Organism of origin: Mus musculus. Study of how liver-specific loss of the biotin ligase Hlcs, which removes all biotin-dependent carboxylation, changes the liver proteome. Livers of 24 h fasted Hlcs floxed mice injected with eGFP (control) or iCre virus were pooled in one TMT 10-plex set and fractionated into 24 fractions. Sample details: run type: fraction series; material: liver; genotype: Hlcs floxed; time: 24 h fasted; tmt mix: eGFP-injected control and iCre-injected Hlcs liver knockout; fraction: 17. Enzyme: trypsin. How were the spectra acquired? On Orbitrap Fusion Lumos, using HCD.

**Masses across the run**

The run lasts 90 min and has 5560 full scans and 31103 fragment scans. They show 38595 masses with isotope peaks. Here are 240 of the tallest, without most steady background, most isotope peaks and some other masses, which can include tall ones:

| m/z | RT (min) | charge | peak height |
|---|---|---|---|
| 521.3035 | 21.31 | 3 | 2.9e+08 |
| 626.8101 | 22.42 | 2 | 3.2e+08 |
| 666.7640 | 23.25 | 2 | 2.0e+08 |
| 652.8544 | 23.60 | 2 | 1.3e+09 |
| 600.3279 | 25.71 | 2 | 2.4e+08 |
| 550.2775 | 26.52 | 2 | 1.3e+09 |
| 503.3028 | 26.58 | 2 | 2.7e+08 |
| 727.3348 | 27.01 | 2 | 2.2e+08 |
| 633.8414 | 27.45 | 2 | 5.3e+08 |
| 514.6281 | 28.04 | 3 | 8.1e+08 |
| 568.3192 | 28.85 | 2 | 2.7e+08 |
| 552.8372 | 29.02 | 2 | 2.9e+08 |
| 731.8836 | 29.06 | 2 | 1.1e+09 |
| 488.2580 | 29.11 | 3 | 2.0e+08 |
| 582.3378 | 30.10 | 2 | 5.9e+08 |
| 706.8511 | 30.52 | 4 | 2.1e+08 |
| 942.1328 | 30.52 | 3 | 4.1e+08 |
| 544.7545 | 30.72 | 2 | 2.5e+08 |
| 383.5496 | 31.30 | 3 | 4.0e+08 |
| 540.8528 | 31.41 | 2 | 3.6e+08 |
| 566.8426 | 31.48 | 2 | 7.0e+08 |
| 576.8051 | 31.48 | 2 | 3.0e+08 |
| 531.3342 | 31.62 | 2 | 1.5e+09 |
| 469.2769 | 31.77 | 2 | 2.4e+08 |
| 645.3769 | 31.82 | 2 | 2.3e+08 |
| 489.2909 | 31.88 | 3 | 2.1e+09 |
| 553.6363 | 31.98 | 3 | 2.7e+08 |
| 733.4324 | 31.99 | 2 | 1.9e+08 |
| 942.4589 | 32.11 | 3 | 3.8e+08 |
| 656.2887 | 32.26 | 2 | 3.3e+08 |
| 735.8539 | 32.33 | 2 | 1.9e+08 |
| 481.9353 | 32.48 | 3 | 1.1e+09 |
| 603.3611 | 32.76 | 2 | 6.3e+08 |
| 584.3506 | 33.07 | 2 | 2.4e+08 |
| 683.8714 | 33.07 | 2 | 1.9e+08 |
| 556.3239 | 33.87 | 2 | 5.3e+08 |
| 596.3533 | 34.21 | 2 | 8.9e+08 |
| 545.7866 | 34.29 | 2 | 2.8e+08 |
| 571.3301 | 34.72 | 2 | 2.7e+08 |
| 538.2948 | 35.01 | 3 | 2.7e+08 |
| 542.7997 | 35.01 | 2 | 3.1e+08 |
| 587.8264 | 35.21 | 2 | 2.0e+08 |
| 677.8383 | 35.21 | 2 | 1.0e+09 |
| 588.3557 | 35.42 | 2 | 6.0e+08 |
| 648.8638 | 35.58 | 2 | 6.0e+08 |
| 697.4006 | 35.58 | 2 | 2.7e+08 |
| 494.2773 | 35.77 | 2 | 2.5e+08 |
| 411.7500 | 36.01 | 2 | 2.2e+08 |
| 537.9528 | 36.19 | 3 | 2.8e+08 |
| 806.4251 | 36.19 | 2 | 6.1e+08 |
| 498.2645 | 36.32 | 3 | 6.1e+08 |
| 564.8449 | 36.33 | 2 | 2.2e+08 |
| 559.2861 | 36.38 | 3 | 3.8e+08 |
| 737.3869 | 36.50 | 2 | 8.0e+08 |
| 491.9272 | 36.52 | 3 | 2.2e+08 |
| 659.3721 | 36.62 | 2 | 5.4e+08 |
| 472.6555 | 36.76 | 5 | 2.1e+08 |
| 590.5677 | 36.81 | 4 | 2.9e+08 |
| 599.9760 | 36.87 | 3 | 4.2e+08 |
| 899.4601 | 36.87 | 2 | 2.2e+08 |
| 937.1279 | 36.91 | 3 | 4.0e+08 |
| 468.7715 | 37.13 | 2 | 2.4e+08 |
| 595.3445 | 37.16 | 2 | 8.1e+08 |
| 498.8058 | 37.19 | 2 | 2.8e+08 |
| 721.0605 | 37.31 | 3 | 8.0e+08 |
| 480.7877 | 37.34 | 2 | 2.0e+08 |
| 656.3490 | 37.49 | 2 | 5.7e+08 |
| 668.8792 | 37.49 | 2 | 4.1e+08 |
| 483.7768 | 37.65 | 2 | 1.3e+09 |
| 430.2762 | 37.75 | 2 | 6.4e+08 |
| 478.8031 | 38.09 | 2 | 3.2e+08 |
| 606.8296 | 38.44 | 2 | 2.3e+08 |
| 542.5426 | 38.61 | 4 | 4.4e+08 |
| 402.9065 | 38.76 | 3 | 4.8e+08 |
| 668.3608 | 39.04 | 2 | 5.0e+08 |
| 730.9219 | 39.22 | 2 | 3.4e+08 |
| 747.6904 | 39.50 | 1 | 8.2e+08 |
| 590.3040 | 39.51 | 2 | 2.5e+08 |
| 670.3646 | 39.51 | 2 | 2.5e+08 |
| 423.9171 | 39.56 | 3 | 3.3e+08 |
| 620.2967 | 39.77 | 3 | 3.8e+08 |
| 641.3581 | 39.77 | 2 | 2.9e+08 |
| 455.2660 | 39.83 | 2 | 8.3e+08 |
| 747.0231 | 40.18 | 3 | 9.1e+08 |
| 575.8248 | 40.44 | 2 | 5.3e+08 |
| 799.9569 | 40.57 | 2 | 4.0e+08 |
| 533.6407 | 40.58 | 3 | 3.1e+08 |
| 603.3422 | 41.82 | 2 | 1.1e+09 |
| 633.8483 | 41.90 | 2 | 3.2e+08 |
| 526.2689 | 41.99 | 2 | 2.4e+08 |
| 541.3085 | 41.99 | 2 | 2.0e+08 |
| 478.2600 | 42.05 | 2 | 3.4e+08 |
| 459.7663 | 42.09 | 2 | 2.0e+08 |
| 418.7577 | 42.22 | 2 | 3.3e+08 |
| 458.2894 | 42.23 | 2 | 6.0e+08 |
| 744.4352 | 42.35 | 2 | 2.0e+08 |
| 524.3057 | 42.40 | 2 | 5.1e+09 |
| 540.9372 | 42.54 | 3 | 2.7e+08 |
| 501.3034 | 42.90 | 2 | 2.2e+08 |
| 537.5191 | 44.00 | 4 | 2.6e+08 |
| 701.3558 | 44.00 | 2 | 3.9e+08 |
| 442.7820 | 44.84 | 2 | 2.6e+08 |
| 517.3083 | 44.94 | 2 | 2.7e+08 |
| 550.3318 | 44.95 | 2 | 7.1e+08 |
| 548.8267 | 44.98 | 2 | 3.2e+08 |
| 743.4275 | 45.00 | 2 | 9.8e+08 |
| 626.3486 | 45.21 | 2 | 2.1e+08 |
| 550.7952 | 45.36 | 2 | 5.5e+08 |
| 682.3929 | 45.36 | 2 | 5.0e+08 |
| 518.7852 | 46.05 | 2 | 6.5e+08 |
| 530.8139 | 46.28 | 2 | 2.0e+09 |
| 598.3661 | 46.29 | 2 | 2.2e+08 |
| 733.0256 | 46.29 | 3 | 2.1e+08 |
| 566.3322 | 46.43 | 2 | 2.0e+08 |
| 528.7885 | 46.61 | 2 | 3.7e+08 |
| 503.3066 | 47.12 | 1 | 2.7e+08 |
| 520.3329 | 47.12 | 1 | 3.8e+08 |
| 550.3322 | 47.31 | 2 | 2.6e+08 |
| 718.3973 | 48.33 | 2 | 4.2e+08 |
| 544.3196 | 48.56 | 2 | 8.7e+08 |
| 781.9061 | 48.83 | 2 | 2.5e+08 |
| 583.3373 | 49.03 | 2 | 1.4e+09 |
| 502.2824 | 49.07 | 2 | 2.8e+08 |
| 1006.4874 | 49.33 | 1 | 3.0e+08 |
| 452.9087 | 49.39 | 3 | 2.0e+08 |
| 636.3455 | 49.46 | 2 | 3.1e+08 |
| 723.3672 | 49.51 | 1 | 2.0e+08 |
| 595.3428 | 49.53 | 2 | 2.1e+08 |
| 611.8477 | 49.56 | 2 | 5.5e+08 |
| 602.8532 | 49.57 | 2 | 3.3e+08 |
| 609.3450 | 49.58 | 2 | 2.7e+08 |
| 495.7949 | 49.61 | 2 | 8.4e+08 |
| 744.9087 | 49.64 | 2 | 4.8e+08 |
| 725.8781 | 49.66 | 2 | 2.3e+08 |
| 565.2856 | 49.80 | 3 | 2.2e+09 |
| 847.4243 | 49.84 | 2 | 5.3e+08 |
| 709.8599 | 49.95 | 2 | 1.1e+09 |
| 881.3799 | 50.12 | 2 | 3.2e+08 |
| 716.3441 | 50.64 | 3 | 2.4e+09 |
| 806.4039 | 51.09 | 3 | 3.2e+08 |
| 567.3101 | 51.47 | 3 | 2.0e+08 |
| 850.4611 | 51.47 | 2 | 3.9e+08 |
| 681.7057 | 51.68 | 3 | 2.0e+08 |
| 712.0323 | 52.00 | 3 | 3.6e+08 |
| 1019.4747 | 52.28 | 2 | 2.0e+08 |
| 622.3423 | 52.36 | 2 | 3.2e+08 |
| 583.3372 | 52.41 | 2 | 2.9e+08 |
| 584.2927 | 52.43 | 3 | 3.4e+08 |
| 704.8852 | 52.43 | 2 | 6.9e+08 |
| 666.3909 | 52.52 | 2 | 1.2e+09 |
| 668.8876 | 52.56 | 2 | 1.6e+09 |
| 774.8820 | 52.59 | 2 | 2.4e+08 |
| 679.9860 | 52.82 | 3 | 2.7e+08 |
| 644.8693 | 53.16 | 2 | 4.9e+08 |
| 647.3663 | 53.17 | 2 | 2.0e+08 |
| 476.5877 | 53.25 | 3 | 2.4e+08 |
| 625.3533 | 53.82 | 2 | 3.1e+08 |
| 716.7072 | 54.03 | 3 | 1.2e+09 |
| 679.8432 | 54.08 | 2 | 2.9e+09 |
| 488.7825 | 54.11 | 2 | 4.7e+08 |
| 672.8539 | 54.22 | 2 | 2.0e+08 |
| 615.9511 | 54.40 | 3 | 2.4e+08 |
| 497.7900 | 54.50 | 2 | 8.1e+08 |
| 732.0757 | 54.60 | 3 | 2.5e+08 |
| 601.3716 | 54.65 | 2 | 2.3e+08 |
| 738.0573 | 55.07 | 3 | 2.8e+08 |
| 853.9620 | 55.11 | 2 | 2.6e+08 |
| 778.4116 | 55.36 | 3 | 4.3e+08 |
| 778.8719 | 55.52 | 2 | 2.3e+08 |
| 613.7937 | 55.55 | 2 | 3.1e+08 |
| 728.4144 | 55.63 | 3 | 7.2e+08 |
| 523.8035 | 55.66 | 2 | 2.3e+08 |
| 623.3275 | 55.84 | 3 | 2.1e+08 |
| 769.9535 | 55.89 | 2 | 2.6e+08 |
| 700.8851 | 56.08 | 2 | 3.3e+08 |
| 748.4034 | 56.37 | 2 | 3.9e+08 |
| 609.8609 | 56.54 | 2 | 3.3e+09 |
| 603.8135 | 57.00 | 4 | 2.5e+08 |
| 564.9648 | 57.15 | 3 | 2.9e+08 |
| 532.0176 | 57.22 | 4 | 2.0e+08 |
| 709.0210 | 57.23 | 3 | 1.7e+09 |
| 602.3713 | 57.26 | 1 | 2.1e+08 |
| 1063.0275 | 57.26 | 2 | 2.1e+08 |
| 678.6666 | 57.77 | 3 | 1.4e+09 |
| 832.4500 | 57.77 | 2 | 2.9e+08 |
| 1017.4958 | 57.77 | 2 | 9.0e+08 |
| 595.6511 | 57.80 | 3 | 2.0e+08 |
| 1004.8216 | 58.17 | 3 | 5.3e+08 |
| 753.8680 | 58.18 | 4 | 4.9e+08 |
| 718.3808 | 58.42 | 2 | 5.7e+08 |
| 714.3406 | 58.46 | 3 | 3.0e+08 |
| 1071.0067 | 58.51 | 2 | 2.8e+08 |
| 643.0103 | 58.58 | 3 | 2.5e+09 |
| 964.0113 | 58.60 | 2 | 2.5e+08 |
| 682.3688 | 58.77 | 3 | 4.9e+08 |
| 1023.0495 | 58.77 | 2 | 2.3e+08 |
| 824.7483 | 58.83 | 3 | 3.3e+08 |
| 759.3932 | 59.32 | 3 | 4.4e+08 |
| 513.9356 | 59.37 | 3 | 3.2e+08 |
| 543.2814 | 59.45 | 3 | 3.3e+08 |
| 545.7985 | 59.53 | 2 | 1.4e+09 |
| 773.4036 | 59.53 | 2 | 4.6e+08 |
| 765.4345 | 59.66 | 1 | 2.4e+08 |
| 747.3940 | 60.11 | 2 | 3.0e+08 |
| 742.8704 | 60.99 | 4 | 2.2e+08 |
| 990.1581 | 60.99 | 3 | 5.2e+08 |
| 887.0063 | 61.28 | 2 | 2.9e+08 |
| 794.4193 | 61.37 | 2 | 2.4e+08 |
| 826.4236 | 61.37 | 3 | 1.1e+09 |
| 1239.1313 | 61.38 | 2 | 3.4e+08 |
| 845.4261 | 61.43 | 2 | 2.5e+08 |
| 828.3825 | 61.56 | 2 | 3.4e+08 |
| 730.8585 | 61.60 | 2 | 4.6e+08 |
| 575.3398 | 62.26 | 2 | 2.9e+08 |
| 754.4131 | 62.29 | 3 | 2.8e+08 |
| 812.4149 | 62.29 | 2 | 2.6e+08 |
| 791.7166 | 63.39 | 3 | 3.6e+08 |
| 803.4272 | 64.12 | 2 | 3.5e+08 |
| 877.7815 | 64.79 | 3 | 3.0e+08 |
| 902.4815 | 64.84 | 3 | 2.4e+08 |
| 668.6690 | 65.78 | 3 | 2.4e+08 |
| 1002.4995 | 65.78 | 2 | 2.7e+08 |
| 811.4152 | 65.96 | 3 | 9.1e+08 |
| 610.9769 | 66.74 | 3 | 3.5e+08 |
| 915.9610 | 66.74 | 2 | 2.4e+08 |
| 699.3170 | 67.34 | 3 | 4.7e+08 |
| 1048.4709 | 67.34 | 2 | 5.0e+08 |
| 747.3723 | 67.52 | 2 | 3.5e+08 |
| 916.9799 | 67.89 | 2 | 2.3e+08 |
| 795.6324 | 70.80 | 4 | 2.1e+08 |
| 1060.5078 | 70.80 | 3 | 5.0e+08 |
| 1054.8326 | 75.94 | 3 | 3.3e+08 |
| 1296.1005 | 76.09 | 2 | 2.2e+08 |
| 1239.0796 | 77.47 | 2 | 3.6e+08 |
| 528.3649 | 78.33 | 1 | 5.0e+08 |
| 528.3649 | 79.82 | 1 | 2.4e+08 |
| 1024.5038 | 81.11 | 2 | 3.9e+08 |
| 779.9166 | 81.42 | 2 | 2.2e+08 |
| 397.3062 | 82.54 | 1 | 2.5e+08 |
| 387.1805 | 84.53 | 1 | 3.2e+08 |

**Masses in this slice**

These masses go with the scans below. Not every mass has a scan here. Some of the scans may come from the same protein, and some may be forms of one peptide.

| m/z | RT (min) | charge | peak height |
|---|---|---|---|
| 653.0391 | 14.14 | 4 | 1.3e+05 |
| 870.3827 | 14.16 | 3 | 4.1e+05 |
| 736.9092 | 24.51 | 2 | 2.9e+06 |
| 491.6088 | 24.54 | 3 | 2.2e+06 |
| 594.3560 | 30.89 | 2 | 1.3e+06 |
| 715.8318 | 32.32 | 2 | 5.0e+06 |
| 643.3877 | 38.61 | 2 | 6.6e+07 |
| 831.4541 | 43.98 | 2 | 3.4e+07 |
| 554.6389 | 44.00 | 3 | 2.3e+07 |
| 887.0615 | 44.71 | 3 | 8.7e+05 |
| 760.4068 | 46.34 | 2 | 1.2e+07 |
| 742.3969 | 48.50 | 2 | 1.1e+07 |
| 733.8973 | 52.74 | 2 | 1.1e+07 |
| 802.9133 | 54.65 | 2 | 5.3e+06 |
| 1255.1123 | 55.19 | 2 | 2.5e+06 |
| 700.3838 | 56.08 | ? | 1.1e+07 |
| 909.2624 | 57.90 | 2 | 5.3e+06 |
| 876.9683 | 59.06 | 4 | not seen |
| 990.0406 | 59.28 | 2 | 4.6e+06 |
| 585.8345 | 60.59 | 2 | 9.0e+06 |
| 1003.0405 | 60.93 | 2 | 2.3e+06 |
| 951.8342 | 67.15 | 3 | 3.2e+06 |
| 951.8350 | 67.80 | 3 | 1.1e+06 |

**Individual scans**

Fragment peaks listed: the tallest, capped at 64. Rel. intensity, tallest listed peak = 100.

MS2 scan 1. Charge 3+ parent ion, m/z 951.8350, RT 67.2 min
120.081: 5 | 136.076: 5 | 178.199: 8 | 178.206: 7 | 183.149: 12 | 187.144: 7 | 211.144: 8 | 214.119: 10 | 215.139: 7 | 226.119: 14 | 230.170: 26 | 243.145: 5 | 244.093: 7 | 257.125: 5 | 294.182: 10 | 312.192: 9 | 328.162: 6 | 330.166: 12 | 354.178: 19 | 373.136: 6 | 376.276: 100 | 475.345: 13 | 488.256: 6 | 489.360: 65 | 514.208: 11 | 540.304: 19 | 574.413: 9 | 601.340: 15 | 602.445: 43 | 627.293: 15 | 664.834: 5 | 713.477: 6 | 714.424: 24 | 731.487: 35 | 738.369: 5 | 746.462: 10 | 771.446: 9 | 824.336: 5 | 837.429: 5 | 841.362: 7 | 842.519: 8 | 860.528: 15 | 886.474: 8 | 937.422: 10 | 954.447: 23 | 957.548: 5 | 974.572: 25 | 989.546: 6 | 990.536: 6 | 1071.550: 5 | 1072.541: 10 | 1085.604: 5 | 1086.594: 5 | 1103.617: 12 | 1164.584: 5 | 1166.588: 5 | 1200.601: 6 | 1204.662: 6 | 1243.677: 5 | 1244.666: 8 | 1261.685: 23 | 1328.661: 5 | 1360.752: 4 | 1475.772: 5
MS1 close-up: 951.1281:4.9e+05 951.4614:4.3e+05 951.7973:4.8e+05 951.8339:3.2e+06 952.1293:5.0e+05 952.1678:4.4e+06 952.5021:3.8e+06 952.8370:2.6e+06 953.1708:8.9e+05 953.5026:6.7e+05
Call: [TMT6plex]-EEIIGN[Deamidated]GEQQFIYIENGDVVK[TMT6plex]
Probability: 0.99
From: Endoribonuclease LACTB2 (Lactb2, Q99KR3)
Annotated peaks: 376.276 y1+, 230.170 intact tag, 714.424 b4+, 601.340 b3+, 475.345 y2+, 1072.541 b8+, 746.462 y5+, 574.413 y3+, 771.446 b5+, 886.474 b6+, 989.546 y7+, 488.256 b2+, 1200.601 b9+, 1328.661 b10+, 1085.604 y8-NH3+, 120.081 imm(F), 136.076 imm(Y)

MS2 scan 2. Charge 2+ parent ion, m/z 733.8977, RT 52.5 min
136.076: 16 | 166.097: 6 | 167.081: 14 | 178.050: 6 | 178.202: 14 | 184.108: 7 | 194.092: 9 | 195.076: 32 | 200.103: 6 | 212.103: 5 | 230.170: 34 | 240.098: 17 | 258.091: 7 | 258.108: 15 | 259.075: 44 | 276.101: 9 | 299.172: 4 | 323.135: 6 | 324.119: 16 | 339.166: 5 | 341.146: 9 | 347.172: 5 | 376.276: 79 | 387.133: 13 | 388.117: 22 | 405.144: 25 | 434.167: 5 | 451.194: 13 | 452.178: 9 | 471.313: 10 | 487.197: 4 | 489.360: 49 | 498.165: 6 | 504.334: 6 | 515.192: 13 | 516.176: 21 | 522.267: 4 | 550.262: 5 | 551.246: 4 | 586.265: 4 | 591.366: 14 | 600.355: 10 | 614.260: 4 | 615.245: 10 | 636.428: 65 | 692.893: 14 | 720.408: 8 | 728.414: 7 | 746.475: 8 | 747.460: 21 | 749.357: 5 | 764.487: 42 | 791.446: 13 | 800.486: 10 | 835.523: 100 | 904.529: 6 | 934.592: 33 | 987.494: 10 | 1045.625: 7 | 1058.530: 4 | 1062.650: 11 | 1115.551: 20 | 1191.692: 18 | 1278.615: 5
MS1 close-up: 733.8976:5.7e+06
Call: QM[Oxidation]EQVAQFLK[TMT6plex]
Probability: 0.99
From: Transgelin (Tagln, P37804)
Annotated peaks: 835.523 y5+, 376.276 y1+, 636.428 y3+, 489.360 y2+, 259.075 b2-NH3+, 764.487 y4+, 230.170 intact tag, 934.592 y6+, 405.144 b3+, 388.117 b3-NH3+, 747.460 y4-NH3+, 516.176 b4-NH3+, 1191.692 y8+, 240.098 internal EQ-H2O, 258.108 internal EQ, 515.192 b4-H2O+, 387.133 b3-H2O+, 1062.650 y7+, 615.245 b5-NH3+, 341.146 b3-CH4SO+, 276.101 b2+, 746.475 y4-H2O+, 1045.625 y7-NH3+, 258.091 b2-H2O+, 200.103 internal AQ, 347.172 internal AQF, 212.103 b2-CH4SO+, 299.172 internal QVA, 614.260 b5-H2O+

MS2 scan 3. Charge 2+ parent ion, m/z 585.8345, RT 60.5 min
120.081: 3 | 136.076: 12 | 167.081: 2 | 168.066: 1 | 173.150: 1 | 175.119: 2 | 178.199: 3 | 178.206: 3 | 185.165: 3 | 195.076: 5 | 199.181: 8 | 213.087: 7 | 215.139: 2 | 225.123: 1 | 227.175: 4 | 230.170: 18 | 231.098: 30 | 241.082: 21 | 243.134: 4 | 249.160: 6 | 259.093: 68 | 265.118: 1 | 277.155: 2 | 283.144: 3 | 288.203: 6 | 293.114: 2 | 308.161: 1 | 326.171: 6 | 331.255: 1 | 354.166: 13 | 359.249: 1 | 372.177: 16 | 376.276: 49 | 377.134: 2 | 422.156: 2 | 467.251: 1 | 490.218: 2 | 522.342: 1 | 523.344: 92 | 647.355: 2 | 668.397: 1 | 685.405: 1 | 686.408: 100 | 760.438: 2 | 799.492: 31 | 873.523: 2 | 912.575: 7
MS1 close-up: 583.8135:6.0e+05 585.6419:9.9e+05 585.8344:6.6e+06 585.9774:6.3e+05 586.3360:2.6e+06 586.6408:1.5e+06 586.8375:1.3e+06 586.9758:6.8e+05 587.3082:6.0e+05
Call: EELLYFK[TMT6plex]
Probability: 0.98
From: N-acetyltaurine hydrolase (Pter, Q60866)
Annotated peaks: 686.408 y3+, 523.344 y2+, 259.093 b2+, 376.276 y1+, 799.492 y4+, 231.098 a2+, 241.082 b2-H2O+, 230.170 intact tag, 372.177 b3+, 354.166 b3-H2O+, 136.076 imm(Y), 199.181 internal LL-CO, 912.575 y5+, 249.160 internal LY-CO, 227.175 internal LL, 243.134 internal EL, 120.081 imm(F), 215.139 internal EL-CO, 277.155 internal LY, 359.249 y1-NH3+, 668.397 y3-H2O+, 225.123 internal EL-H2O, 467.251 b4-H2O+

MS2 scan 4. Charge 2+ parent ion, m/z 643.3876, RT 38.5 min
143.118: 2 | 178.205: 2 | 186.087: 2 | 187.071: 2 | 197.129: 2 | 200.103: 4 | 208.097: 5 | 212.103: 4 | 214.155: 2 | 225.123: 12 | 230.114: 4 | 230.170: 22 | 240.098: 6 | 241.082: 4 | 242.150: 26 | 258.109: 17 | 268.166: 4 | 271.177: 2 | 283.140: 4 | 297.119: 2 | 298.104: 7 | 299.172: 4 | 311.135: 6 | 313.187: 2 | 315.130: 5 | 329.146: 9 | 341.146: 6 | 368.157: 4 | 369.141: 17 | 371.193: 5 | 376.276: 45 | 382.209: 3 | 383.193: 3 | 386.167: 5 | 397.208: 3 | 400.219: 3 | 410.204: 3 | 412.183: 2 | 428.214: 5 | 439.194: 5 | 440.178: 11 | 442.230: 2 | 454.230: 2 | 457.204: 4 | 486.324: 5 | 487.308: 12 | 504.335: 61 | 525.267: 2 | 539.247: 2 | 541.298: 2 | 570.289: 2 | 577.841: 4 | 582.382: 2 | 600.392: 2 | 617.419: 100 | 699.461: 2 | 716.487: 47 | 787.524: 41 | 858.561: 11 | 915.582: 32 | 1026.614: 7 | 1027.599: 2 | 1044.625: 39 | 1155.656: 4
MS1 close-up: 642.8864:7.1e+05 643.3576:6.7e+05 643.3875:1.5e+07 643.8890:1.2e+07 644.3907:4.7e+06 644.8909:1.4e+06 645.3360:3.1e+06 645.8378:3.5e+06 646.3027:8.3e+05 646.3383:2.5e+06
Call: GQLELQLQK[TMT6plex]
Probability: 0.70
Annotated peaks: 617.419 y3+, 504.335 y2+, 376.276 y1+, 230.170 intact tag, 487.308 y2-NH3+, 858.561 y5+, 371.193 internal QLE, 486.324 y2-H2O+, 428.214 b4+, 299.172 b3+, 410.204 b4-H2O+, 400.219 a4+, 600.392 y3-NH3+, 541.298 b5+, 271.177 a3+, 186.087 b2+

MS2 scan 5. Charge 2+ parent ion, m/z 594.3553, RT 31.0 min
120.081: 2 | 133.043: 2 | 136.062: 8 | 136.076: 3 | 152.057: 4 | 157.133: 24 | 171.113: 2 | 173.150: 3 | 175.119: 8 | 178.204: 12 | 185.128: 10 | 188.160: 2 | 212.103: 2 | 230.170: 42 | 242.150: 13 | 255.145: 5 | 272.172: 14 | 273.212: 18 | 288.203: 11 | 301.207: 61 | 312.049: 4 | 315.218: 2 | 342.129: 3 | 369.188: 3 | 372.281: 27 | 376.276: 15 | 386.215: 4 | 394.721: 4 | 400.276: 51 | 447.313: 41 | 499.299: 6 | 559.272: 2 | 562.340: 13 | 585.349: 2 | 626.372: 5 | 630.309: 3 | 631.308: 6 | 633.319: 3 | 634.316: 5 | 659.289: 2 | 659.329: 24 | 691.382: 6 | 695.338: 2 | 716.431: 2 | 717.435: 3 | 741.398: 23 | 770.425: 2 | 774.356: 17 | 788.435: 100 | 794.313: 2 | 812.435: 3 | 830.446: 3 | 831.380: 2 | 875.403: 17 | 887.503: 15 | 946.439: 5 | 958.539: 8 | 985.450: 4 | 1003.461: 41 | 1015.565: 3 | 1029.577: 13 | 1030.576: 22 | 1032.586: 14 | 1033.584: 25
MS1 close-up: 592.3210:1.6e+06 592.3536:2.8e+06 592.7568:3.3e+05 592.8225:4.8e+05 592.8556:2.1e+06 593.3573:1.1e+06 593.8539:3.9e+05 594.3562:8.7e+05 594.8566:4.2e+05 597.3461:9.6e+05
Call: [TMT6plex]-AVPEDAK[TMT6plex]
Probability: 0.99
From: Breast cancer anti-estrogen resistance protein 1 (Bcar1, Q61140)
Annotated peaks: 788.435 y5+, 301.207 b1+, 400.276 b2+, 230.170 intact tag, 447.313 y2+, 372.281 a2+, 741.398 b5+, 273.212 a1+, 887.503 y6+, 376.276 y1+, 562.340 y3+, 691.382 y4+, 626.372 b4+, 394.721 y5++, 342.129 internal PED, 812.435 b6+, 585.349 p-H2O++, 770.425 y5-H2O+

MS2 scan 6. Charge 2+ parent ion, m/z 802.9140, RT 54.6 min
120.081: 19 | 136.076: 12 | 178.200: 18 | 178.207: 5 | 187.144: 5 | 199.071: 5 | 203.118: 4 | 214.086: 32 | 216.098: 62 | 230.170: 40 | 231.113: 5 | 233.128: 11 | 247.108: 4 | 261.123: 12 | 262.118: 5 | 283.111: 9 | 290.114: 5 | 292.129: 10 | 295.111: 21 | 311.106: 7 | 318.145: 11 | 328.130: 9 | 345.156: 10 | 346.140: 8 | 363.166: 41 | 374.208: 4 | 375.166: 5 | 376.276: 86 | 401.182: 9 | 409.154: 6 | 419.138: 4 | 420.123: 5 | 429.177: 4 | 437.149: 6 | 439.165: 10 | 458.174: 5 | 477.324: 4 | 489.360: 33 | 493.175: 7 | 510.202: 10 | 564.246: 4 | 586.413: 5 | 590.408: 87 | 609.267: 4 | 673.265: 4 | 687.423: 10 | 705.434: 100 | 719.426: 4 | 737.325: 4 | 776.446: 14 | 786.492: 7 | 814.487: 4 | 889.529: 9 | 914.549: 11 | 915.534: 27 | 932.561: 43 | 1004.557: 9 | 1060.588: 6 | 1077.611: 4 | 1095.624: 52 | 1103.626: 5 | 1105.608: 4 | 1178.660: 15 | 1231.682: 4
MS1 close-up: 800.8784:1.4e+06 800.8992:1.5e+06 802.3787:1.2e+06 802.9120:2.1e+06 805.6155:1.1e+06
Call: TNFM[Oxidation]YQVDTLK[TMT6plex]
Probability: 0.99
From: Leucine-rich repeat flightless-interacting protein 1 (Lrrfip1, Q3UZ39)
Annotated peaks: 705.434 y4+, 590.408 y3+, 376.276 y1+, 216.098 b2+, 1095.624 y7+, 932.561 y6+, 363.166 b3+, 230.170 intact tag, 489.360 y2+, 915.534 y6-NH3+, 295.111 internal FM[Oxidation], 120.081 imm(F), 1178.660 y8-CH4SO+, 136.076 imm(Y), 914.549 y6-H2O+, 439.165 internal M[Oxidation]YQ, 510.202 b4+, 687.423 y4-H2O+, 345.156 b3-H2O+, 292.129 internal YQ, 283.111 internal M[Oxidation]Y-CO, 346.140 b3-NH3+, 311.106 internal M[Oxidation]Y, 786.492 y5-H2O+, 493.175 b4-NH3+, 409.154 internal NFM[Oxidation], 262.118 internal NF, 199.071 b2-NH3+, 458.174 internal FM[Oxidation]Y, 737.325 b6-CH4SO+, 609.267 b5-CH4SO+, 1077.611 y7-H2O+, 673.265 b5+

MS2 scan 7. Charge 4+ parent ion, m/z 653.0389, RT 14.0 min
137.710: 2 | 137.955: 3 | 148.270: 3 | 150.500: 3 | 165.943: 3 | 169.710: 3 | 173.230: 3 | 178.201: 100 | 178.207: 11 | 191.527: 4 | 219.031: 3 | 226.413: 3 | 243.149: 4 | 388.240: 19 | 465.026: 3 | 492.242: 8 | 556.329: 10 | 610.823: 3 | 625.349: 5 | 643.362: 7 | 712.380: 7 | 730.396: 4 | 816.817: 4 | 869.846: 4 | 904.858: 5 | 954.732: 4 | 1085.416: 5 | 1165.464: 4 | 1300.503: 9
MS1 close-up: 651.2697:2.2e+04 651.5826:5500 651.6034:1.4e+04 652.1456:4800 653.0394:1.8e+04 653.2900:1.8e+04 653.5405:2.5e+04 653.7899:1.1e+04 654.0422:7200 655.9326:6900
Call: [TMT6plex]-SAPASSAAGDQHSQGSC[Carbamidomethyl]SSDSTER
Probability: 0.90
From: YY1-associated factor 2 (Yaf2, Q99LW6)
Annotated peaks: 388.240 b2+, 556.329 b4+, 1300.503 y12+, 492.242 y4+, 643.362 b5+, 712.380 b6-H2O+, 625.349 b5-H2O+, 1085.416 y10+, 904.858 y17++, 730.396 b6+

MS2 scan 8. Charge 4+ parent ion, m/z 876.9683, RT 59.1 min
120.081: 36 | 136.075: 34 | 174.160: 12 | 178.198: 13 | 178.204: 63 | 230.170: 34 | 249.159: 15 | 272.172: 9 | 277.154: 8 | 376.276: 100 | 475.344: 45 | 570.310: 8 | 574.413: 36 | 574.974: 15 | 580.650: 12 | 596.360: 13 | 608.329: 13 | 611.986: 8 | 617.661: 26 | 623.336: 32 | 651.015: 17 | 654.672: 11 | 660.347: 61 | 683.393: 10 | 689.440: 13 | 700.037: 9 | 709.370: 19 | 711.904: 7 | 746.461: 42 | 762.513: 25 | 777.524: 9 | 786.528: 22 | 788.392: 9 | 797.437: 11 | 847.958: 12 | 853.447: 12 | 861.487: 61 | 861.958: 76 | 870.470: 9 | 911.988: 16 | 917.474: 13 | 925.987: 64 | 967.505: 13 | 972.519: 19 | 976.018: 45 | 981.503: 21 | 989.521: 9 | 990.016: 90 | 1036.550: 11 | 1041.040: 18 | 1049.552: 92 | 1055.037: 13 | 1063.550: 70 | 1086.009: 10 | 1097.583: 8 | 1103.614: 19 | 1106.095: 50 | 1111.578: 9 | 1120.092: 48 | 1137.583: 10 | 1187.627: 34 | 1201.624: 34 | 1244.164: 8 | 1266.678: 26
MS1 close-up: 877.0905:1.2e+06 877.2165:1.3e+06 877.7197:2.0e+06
Compared with scan 1, this peptide measures about 651.36 Da heavier. Recurring here: scan 1's y1+, y2+, y3+ and y5+.
Call: [TMT6plex]-RNPQREEIIGNGEQQFIYIEN[Deamidated]GDVVK[TMT6plex]
Probability: 0.99
From: Endoribonuclease LACTB2 (Lactb2, Q99KR3)
Annotated peaks: 376.276 y1+, 990.016 b15++, 861.958 b13++, 1063.550 b16++, 925.987 b14++, 861.487 y6+, 660.347 b15+++, 1120.092 b17++, 475.344 y2+, 746.461 y5+, 120.081 imm(F), 574.413 y3+, 1201.624 b18++, 136.075 imm(Y), 230.170 intact tag, 1266.678 y9+, 617.661 b14+++, 981.503 b15-NH3++, 972.519 y7-H2O+, 709.370 b16+++, 1103.614 y8+, 249.159 internal IY-CO, 574.974 b13+++, 689.440 y4+, 917.474 b14-NH3++, 1055.037 b16-NH3++, 853.447 b13-NH3++, 797.437 b12++, 683.393 b9++, 1111.578 b17-NH3++, 570.310 b7++, 277.154 internal IY, 711.904 b10++

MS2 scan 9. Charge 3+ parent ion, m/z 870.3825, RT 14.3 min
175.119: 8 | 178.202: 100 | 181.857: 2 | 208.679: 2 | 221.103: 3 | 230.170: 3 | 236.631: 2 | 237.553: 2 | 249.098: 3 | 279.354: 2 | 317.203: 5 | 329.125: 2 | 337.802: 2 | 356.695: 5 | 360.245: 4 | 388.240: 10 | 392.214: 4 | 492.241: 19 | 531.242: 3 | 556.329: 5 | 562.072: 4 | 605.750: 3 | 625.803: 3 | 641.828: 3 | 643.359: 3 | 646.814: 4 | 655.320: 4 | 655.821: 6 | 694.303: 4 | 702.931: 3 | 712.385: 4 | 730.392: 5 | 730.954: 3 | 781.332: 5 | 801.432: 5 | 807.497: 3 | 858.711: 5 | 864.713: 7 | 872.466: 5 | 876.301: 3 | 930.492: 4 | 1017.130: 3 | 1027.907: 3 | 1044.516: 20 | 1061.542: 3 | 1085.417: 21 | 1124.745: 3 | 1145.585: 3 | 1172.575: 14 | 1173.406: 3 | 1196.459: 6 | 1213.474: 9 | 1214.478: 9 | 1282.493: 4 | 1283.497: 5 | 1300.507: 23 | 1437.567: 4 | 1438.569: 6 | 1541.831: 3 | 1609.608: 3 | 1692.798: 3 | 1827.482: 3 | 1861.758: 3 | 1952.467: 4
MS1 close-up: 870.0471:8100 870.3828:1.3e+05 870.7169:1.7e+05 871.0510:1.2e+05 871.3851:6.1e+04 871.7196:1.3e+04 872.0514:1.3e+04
Same neutral mass as scan 7, at another charge and at about the same time. Recurring here: scan 7's b2+, b4+, b5+, b6+, y4+, y10+ and y12+.
Call: [TMT6plex]-SAPASSAAGDQHSQGSC[Carbamidomethyl]SSDSTER
Probability: 0.99
From: YY1-associated factor 2 (Yaf2, Q99LW6)
Annotated peaks: 1300.507 y12+, 1085.417 y10+, 1044.516 b10+, 492.241 y4+, 1172.575 b11+, 388.240 b2+, 1214.478 y11+ M+1, 1213.474 y11+, 175.119 y1+, 864.713 p-NH3+++, 1438.569 y13+ M+1, 655.821 b12++ M+1, 1196.459 y11-NH3+, 872.466 b8+, 781.332 y7+, 317.203 b1+, 801.432 b7+, 730.392 b6+, 556.329 b4+, 1283.497 y12-H2O+ M+1, 655.320 b12++, 694.303 y6+, 1437.567 y13+, 1282.493 y12-H2O+, 360.245 a2+, 712.385 b6-H2O+, 230.170 intact tag, 643.359 b5+

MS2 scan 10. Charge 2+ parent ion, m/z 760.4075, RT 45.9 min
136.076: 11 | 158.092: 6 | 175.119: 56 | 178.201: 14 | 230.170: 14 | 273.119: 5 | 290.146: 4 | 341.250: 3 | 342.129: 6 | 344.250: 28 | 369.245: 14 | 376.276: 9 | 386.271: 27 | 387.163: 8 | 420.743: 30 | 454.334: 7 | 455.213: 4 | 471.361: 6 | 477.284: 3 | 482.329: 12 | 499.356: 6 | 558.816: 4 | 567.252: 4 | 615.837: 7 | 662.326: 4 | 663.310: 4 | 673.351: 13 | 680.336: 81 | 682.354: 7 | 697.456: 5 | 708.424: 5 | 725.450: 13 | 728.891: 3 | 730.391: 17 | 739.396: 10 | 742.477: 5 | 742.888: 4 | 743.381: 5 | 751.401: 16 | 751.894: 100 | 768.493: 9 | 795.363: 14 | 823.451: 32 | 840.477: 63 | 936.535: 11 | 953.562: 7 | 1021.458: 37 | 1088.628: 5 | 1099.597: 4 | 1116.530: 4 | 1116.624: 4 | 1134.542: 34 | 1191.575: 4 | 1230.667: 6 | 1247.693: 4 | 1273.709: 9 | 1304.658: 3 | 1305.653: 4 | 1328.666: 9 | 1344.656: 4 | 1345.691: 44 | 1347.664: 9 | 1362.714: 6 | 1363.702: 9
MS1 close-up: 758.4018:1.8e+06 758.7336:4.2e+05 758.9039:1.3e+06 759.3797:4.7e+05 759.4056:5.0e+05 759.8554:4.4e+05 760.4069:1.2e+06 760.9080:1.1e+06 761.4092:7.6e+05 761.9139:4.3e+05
Call: [TMT6plex]-RLPEDLYNDR
Probability: 0.99
From: Cytochrome b-c1 complex subunit 7 (Uqcrb, Q9D855)
Annotated peaks: 751.894 p-NH3++, 680.336 y5+, 840.477 b5+, 175.119 y1+, 1345.691 b9+, 1021.458 y8+, 1134.542 y9+, 823.451 b5-NH3+, 420.743 b5++, 386.271 b1+, 751.401 p-H2O++, 795.363 y6+, 230.170 intact tag, 673.351 b9++, 725.450 b4+, 482.329 b2-NH3+, 936.535 b6-NH3+, 136.076 imm(Y), 1328.666 b9-NH3+, 387.163 y3-NH3+, 953.562 b6+, 615.837 b8++, 342.129 internal PED, 1230.667 b8+, 499.356 b2+, 471.361 a2+, 158.092 y1-NH3+, 697.456 a4+, 273.119 y2-NH3+, 1088.628 a7+, 708.424 b4-NH3+, 663.310 y5-NH3+, 455.213 internal LPED, 290.146 y2+, 567.252 y4+, 558.816 b7++, 1116.624 b7+, 1116.530 y9-H2O+, 662.326 y5-H2O+, 1099.597 b7-NH3+, 477.284 b6++

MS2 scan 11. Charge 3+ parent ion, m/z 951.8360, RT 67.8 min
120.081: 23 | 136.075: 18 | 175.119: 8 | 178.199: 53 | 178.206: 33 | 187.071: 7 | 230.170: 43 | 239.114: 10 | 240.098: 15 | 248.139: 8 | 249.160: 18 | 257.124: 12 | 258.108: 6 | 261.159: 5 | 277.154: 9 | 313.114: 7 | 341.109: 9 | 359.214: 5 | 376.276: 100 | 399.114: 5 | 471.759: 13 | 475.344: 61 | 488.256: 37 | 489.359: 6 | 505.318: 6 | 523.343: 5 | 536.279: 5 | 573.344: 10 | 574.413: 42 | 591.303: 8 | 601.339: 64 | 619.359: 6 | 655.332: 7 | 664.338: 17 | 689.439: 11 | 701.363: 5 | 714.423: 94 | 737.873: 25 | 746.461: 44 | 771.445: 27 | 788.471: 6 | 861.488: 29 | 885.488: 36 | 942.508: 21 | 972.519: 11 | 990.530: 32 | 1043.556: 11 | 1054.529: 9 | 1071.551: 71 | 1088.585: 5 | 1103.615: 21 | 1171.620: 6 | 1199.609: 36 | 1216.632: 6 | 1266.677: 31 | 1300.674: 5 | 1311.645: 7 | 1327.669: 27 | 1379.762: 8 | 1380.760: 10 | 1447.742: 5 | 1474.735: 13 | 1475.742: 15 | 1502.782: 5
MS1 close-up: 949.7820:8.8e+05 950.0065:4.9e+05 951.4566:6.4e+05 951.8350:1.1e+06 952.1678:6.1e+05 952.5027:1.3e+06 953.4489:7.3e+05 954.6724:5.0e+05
The same precursor as scan 1. A modification may sit on another residue here, which would move the fragments between the two sites. The peaks in common include that scan's b2+, b3+, b4+, b5+, y1+, y2+, y3+ and y5+.
Call: [TMT6plex]-EEIIGNGEQQFIYIEN[Deamidated]GDVVK[TMT6plex]
Probability: 0.99
From: Endoribonuclease LACTB2 (Lactb2, Q99KR3)
Annotated peaks: 376.276 y1+, 714.423 b4+, 1071.551 b8+, 601.339 b3+, 475.344 y2+, 746.461 y5+, 230.170 intact tag, 574.413 y3+, 488.256 b2+, 1199.609 b9+, 885.488 b6+, 990.530 y7+, 1266.677 y9+, 861.488 y6+, 771.445 b5+, 1327.669 b10+, 120.081 imm(F), 942.508 b7+, 1103.615 y8+, 249.160 internal IY-CO, 136.075 imm(Y), 240.098 internal EQ-H2O, 1475.742 b11+ M+1, 1474.735 b11+, 257.124 internal QQ, 689.439 y4+, 1043.556 a8+, 972.519 y7-H2O+, 573.344 a3+, 1380.760 y10+ M+1, 1054.529 b8-NH3+, 277.154 internal IY, 1379.762 y10+, 187.071 internal GE, 258.108 internal EQ, 1171.620 a9+, 261.159 internal FI, 359.214 b1+

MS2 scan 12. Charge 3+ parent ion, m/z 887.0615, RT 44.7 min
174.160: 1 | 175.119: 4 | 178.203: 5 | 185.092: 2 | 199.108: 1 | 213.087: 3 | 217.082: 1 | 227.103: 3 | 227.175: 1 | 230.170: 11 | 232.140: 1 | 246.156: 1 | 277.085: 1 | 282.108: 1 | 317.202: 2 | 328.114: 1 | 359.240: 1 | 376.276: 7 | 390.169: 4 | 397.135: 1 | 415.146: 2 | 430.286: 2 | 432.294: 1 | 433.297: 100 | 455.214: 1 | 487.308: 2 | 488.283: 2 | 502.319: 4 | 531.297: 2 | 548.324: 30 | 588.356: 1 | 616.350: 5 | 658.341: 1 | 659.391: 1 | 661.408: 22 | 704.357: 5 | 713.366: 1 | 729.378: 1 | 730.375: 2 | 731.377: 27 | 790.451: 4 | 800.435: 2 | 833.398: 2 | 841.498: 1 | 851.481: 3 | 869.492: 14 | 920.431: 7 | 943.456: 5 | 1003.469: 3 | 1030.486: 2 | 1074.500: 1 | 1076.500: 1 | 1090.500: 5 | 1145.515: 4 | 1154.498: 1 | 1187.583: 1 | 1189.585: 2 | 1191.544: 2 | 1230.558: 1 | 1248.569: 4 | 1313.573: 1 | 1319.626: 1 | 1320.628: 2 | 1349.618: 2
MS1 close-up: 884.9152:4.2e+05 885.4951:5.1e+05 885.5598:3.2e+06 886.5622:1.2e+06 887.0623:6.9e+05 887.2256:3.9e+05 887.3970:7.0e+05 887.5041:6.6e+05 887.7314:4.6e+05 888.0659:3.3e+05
Call: [TMT6plex]-SLGEDPDSDTTGTSM[Oxidation]SESEELAR
Probability: 0.99
From: Opioid growth factor receptor (Ogfr, Q99PG2)
Annotated peaks: 731.377 b5+, 230.170 intact tag, 920.431 y8+, 943.456 b7+, 1090.500 y10-CH4SO+, 616.350 b4+, 704.357 y6+, 1145.515 b9+, 1248.569 y12-CH4SO+, 175.119 y1+, 1003.469 y9-CH4SO+, 1191.544 y11-CH4SO+, 430.286 b2+, 1030.486 b8+, 415.146 internal DPDS, 317.202 b1+, 488.283 y4+, 833.398 y7+, 1349.618 y13-CH4SO+, 487.308 b3+, 359.240 y3+, 713.366 b5-H2O+, 1154.498 y10+, 246.156 y2+, 328.114 internal DPD, 588.356 a4+

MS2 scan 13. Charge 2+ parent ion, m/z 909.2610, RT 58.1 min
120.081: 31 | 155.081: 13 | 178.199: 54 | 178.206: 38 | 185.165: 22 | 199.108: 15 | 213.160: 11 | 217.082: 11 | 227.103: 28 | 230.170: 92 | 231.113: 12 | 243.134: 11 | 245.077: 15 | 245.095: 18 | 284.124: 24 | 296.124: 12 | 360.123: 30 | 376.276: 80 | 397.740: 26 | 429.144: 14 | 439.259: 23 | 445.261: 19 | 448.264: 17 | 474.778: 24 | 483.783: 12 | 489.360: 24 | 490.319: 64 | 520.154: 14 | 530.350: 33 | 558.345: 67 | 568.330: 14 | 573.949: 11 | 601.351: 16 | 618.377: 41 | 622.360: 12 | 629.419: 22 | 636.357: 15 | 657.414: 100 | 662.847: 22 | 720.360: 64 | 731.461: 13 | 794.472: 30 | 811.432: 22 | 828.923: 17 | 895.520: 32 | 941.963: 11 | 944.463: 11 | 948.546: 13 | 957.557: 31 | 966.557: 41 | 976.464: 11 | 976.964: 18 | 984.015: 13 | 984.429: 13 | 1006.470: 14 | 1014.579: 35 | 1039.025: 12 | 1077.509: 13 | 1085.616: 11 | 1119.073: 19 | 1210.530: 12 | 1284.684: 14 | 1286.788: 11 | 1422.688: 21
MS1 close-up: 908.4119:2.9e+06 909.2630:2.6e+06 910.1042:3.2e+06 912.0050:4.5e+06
Call: no peptide assigned

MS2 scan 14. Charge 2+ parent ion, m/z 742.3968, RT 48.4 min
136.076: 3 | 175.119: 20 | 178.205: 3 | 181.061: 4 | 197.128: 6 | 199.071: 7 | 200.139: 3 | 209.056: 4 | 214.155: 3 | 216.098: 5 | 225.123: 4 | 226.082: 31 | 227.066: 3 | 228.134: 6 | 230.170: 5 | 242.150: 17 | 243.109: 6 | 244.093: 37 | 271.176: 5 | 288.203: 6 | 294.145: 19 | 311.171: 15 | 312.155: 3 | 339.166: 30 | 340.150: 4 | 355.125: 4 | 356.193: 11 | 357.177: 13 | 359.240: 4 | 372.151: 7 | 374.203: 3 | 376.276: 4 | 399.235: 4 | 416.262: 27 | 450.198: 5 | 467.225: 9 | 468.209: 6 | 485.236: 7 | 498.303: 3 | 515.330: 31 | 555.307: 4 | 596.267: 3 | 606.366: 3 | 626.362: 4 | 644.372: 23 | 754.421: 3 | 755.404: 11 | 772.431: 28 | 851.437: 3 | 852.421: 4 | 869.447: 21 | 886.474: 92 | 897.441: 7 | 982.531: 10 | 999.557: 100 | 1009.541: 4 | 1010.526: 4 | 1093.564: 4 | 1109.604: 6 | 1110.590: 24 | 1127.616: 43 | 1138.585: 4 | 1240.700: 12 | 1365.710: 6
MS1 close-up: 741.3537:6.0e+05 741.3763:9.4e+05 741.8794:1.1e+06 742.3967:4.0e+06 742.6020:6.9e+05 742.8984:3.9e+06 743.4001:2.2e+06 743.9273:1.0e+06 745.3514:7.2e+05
Call: ENLQLNQEVGAIR
Probability: 0.99
From: N-acetyltaurine hydrolase (Pter, Q60866)
Annotated peaks: 999.557 y9+, 886.474 y8+, 1127.616 y10+, 244.093 b2+, 515.330 y5+, 226.082 b2-H2O+, 339.166 b3-H2O+, 772.431 y7+, 416.262 y4+, 1110.590 y10-NH3+, 644.372 y6+, 869.447 y8-NH3+, 175.119 y1+, 242.150 internal LQ, 357.177 b3+, 1240.700 y11+, 755.404 y7-NH3+, 356.193 internal NLQ, 982.531 y9-NH3+, 467.225 b4-H2O+, 485.236 b4+, 372.151 internal NQE, 1109.604 y10-H2O+, 243.109 internal NQ, 288.203 y2+, 468.209 b4-NH3+, 228.134 internal NL, 271.176 y2-NH3+, 216.098 a2+, 340.150 b3-NH3+, 626.362 y6-H2O+, 399.235 y4-NH3+, 359.240 y3+, 555.307 y10-H2O++, 754.421 y7-H2O+, 227.066 b2-NH3+, 498.303 y5-NH3+, 200.139 internal NL-CO, 214.155 internal LQ-CO

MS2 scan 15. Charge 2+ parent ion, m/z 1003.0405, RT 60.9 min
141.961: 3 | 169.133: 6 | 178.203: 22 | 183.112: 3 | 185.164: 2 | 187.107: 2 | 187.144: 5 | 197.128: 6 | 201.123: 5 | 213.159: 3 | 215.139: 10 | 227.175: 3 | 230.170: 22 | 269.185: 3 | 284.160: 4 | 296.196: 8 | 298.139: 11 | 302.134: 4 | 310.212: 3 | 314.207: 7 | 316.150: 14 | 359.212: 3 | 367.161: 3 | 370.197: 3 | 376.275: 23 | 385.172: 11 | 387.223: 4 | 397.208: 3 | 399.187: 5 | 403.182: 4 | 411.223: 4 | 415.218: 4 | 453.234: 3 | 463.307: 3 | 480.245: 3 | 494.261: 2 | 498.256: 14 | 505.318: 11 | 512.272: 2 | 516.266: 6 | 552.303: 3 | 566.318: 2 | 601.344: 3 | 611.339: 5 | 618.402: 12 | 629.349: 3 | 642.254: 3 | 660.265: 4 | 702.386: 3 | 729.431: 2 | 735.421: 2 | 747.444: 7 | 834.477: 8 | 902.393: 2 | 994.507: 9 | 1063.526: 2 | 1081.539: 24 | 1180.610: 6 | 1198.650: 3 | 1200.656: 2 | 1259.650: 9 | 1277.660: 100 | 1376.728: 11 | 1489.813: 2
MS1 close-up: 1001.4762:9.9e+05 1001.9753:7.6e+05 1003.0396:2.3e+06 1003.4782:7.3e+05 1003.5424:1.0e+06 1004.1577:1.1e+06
Call: LSDVTLVPVSC[Carbamidomethyl]SELEK[TMT6plex]
Probability: 0.99
From: Putative hydrolase DDAH2 (Ddah2, Q99LD8)
Annotated peaks: 1277.660 y9+, 1081.539 y7+, 376.275 y1+, 230.170 intact tag, 498.256 b5-H2O+, 316.150 b3+, 618.402 y3+, 298.139 b3-H2O+, 1376.728 y10+, 505.318 y2+, 215.139 internal TL, 1259.650 y9-H2O+, 994.507 y6+, 834.477 y5+, 296.196 internal VPV, 747.444 y4+, 314.207 internal VTL, 169.133 internal VP-CO, 516.266 b5+, 1180.610 y8+, 197.128 internal VP, 611.339 b6-H2O+, 187.144 internal TL-CO, 201.123 b2+, 284.160 internal PVS, 387.223 a4+, 415.218 b4+, 403.182 internal SDVT, 660.265 internal PVSC[Carbamidomethyl]SE, 302.134 internal SDV, 213.159 internal LV, 183.112 b2-H2O+, 629.349 b6+, 310.212 internal LVP, 397.208 b4-H2O+, 187.107 internal VS, 729.431 y4-H2O+, 1489.813 y11+, 1063.526 y7-H2O+, 185.164 internal LV-CO

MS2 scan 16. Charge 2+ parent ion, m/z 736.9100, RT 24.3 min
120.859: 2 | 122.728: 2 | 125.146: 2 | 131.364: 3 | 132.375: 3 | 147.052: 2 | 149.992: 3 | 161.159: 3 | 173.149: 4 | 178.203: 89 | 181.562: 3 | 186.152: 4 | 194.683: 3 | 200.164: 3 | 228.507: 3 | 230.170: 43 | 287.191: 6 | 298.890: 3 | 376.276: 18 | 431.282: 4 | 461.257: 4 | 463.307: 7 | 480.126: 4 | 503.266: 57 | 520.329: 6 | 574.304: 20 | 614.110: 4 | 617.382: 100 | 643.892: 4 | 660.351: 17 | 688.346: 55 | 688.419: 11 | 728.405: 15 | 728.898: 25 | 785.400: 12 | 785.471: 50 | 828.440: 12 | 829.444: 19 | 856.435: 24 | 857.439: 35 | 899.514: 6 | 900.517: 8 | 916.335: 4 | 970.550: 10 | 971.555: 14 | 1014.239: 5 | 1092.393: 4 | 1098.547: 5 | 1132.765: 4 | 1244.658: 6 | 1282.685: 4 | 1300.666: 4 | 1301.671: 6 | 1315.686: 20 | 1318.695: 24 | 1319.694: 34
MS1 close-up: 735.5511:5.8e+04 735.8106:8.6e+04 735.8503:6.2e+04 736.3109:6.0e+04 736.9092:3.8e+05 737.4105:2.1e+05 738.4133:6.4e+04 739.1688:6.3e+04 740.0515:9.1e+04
Call: [TMT6plex]-GTDANPAPGSK[TMT6plex]
Probability: 0.99
From: Extracellular matrix protein 1 (Ecm1, Q61508)
Annotated peaks: 617.382 y4+, 503.266 b3+, 688.346 b5+, 785.471 y6+, 230.170 intact tag, 856.435 b7+, 574.304 b4+, 376.276 y1+, 660.351 a5+, 828.440 a7+, 785.400 b6+, 688.419 y5+, 970.550 y8+, 463.307 y2+, 287.191 b1+, 520.329 y3+, 899.514 y7+

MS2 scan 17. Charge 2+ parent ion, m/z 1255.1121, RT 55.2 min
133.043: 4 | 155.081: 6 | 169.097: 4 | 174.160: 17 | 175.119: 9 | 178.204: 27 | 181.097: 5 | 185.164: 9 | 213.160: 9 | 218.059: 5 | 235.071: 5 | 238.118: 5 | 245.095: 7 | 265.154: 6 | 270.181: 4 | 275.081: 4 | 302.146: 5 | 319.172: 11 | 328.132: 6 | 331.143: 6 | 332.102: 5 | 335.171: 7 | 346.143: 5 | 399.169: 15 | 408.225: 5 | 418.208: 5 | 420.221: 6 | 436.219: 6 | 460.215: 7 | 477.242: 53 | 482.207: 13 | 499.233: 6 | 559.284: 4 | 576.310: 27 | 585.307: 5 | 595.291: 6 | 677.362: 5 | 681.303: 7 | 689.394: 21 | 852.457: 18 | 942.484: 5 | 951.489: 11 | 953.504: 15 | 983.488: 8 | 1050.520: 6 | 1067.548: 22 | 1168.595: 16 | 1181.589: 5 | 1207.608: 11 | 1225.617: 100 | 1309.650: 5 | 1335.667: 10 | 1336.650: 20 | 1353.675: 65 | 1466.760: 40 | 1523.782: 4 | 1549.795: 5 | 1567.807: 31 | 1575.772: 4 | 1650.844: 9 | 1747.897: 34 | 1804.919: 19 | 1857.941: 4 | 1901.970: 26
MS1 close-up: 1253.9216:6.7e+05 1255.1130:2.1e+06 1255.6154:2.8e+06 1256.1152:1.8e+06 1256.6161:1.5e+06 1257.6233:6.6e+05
Call: VLGC[Carbamidomethyl]NPGPM[Oxidation]TLQGTNTYLVGTGSR
Probability: 0.80
Alternatives: VLGC[Carbamidomethyl]NP[Oxidation]GPMTLQGTNTYLVGTGSR, 0.15
The fragments leave the site open.
From: Endoribonuclease LACTB2 (Lactb2, Q99KR3)
Annotated peaks (best match): 1225.617 y12+, 1353.675 y13+, 477.242 y5+, 1466.760 y14+, 1747.897 y17-CH4SO+, 1567.807 y15+, 576.310 y6+, 1901.970 y19-CH4SO+, 1067.548 y10+, 689.394 y7+, 1336.650 y13-NH3+, 1804.919 y18-CH4SO+, 852.457 y8+, 1168.595 y11+, 953.504 y9+, 399.169 internal PGPM[Oxidation], 1207.608 y12-H2O+, 319.172 y3+, 951.489 y19-CH4SO++, 1335.667 y13-H2O+, 175.119 y1+, 185.164 a2+, 1650.844 y16-CH4SO+, 213.160 b2+, 983.488 y19++, 245.095 internal PM[Oxidation], 681.303 b7-NH3+, 460.215 y5-NH3+, 155.081 internal PG, 328.132 internal PM[Oxidation]T-H2O, 331.143 internal LGC[Carbamidomethyl], 420.221 y4+, 1050.520 y10-NH3+, 218.059 internal GC[Carbamidomethyl], 346.143 internal PM[Oxidation]T, 302.146 y3-NH3+, 1549.795 y15-H2O+, 332.102 internal GC[Carbamidomethyl]N, 559.284 y6-NH3+, 270.181 b3+, 275.081 internal C[Carbamidomethyl]N, 133.043 imm(C(cam))

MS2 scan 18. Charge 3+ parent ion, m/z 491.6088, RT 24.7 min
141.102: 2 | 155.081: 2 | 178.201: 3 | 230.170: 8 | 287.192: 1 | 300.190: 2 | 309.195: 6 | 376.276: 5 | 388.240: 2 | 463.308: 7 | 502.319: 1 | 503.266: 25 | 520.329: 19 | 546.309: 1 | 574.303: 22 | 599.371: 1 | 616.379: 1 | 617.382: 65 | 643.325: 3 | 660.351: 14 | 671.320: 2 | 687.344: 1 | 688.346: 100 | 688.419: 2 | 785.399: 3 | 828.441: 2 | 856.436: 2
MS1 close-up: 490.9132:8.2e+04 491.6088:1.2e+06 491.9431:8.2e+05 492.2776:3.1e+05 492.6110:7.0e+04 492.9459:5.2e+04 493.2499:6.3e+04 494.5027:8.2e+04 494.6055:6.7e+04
Same neutral mass as scan 16, in a different charge state and at about the same time. Shared peaks include scan 16's b5+, b6+, b7+, y1+, y2+, y3+, y4+ and y5+.
Call: [TMT6plex]-GTDANPAPGSK[TMT6plex]
Probability: 0.99
From: Extracellular matrix protein 1 (Ecm1, Q61508)
Annotated peaks: 688.346 b5+, 617.382 y4+, 503.266 b3+, 574.303 b4+, 520.329 y3+, 660.351 a5+, 230.170 intact tag, 463.308 y2+, 309.195 y4++, 376.276 y1+, 785.399 b6+, 828.441 a7+, 671.320 b5-NH3+, 388.240 b2+, 688.419 y5+, 856.436 b7+, 155.081 internal PG, 300.190 y4-H2O++, 502.319 y3-H2O+, 599.371 y4-H2O+, 287.192 b1+, 546.309 a4+

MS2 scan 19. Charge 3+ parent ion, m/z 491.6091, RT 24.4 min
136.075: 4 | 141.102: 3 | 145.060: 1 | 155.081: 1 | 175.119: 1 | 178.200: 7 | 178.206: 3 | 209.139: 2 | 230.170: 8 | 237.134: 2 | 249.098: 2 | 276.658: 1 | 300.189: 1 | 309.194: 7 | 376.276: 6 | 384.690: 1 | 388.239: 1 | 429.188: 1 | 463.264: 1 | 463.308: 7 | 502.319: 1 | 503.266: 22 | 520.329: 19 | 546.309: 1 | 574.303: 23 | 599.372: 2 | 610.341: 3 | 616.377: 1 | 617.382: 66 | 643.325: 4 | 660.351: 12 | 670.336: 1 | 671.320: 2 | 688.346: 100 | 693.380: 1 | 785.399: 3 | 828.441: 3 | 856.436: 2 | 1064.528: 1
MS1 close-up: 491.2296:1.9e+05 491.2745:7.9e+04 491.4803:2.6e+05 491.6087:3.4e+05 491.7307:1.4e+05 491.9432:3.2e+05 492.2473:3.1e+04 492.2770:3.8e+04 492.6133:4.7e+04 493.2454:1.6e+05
Same neutral mass as scan 16, at another charge and at about the same time. Recurring here: that scan's b4+, b5+, b6+, b7+, y1+, y2+, y3+ and y4+.
Call: [TMT6plex]-GTDANPAPGSK[TMT6plex]
Probability: 0.99
From: Extracellular matrix protein 1 (Ecm1, Q61508)
Annotated peaks: 688.346 b5+, 617.382 y4+, 574.303 b4+, 503.266 b3+, 520.329 y3+, 660.351 a5+, 230.170 intact tag, 463.308 y2+, 309.194 y4++, 376.276 y1+, 785.399 b6+, 828.441 a7+, 856.436 b7+, 599.372 y4-H2O+, 671.320 b5-NH3+, 300.189 y4-H2O++, 388.239 b2+, 145.060 internal GS, 670.336 b5-H2O+, 502.319 y3-H2O+, 155.081 internal PG, 546.309 a4+

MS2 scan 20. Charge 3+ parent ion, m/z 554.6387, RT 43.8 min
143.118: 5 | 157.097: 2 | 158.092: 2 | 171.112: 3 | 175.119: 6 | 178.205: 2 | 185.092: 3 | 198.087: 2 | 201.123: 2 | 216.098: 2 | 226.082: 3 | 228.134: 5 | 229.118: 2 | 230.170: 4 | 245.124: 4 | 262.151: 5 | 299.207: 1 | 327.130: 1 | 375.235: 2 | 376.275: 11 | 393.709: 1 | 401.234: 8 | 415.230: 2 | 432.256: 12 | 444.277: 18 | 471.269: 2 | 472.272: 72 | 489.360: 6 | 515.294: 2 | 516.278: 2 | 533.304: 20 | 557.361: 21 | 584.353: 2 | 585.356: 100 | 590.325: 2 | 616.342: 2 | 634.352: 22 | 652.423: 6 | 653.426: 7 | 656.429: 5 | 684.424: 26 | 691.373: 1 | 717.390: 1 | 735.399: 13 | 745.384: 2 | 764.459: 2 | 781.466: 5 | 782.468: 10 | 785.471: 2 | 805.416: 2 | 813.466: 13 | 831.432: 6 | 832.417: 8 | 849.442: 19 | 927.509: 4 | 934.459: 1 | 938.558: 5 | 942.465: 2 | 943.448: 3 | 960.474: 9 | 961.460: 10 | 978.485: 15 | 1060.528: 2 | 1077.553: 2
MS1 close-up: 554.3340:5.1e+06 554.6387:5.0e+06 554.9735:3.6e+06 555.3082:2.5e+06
Call: [TMT6plex]-GGGALVENTTTGLSR
Probability: 0.99
From: N-acetyltaurine hydrolase (Pter, Q60866)
Annotated peaks: 585.356 b5+, 472.272 b4+, 684.424 b6+, 634.352 y6+, 557.361 a5+, 533.304 y5+, 849.442 y8+, 444.277 a4+, 978.485 y9+, 813.466 b7+, 735.399 y7+, 432.256 y4+, 961.460 y9-NH3+, 960.474 y9-H2O+, 832.417 y8-NH3+, 401.234 b3+, 175.119 y1+, 831.432 y8-H2O+, 656.429 a6+, 143.118 internal GL-CO, 262.151 y2+, 245.124 y2-NH3+, 927.509 b8+, 230.170 intact tag, 171.112 internal GL, 229.118 internal VE, 201.123 internal LS, 158.092 y1-NH3+, 785.471 a7+, 616.342 y6-H2O+, 375.235 y3+, 216.098 internal NT, 415.230 y4-NH3+, 1077.553 y10+, 516.278 y5-NH3+, 198.087 internal NT-H2O, 1060.528 y10-NH3+, 515.294 y5-H2O+, 717.390 y7-H2O+

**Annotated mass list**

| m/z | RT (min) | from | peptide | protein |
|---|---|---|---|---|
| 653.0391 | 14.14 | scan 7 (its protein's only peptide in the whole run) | [TMT6plex]-SAPASSAAGDQHSQGSC[Carbamidomethyl]SSDSTER | Yaf2 (rests on one peptide) |
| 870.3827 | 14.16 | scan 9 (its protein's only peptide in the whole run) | [TMT6plex]-SAPASSAAGDQHSQGSC[Carbamidomethyl]SSDSTER | Yaf2 (rests on one peptide) |
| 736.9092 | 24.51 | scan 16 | [TMT6plex]-GTDANPAPGSK[TMT6plex] | Ecm1 |
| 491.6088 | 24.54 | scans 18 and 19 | [TMT6plex]-GTDANPAPGSK[TMT6plex] | Ecm1 |
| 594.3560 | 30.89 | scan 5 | [TMT6plex]-AVPEDAK[TMT6plex] | Bcar1 |
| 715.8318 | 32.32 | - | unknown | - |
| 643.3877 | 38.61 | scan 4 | GQLELQLQK[TMT6plex] (uncertain) | - |
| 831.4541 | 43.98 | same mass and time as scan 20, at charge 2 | [TMT6plex]-GGGALVENTTTGLSR | Pter |
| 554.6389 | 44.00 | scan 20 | [TMT6plex]-GGGALVENTTTGLSR | Pter |
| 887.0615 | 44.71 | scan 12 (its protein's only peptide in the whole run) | [TMT6plex]-SLGEDPDSDTTGTSM[Oxidation]SESEELAR | Ogfr (rests on one peptide) |
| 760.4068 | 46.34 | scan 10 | [TMT6plex]-RLPEDLYNDR | Uqcrb |
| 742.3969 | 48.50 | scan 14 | ENLQLNQEVGAIR | Pter |
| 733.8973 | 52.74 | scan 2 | QM[Oxidation]EQVAQFLK[TMT6plex] | Tagln |
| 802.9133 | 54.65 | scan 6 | TNFM[Oxidation]YQVDTLK[TMT6plex] | Lrrfip1 |
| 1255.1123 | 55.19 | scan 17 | VLGC[Carbamidomethyl]NPGPM[Oxidation]TLQGTNTYLVGTGSR (site uncertain) | Lactb2 |
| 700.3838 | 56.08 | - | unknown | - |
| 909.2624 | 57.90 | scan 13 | unknown | - |
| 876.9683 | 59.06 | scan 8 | [TMT6plex]-RNPQREEIIGNGEQQFIYIEN[Deamidated]GDVVK[TMT6plex] | Lactb2 |
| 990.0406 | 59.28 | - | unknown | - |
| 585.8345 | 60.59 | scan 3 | EELLYFK[TMT6plex] | Pter |
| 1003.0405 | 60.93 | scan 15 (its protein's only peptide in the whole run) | LSDVTLVPVSC[Carbamidomethyl]SELEK[TMT6plex] | Ddah2 (rests on one peptide) |
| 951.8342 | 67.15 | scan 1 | [TMT6plex]-EEIIGN[Deamidated]GEQQFIYIENGDVVK[TMT6plex] | Lactb2 |
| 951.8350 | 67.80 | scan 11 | [TMT6plex]-EEIIGNGEQQFIYIEN[Deamidated]GDVVK[TMT6plex] | Lactb2 |

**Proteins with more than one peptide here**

- Scans 1, 8, 11 and 17: 3 peptides of Endoribonuclease LACTB2 (Lactb2, Q99KR3). These scans cover residues 18-41 and 106-131 of its 288 residues.
- Scans 3, 14 and 20: 3 peptides of N-acetyltaurine hydrolase (Pter, Q60866). These scans cover residues 69-88 and 91-105 of its 349 residues.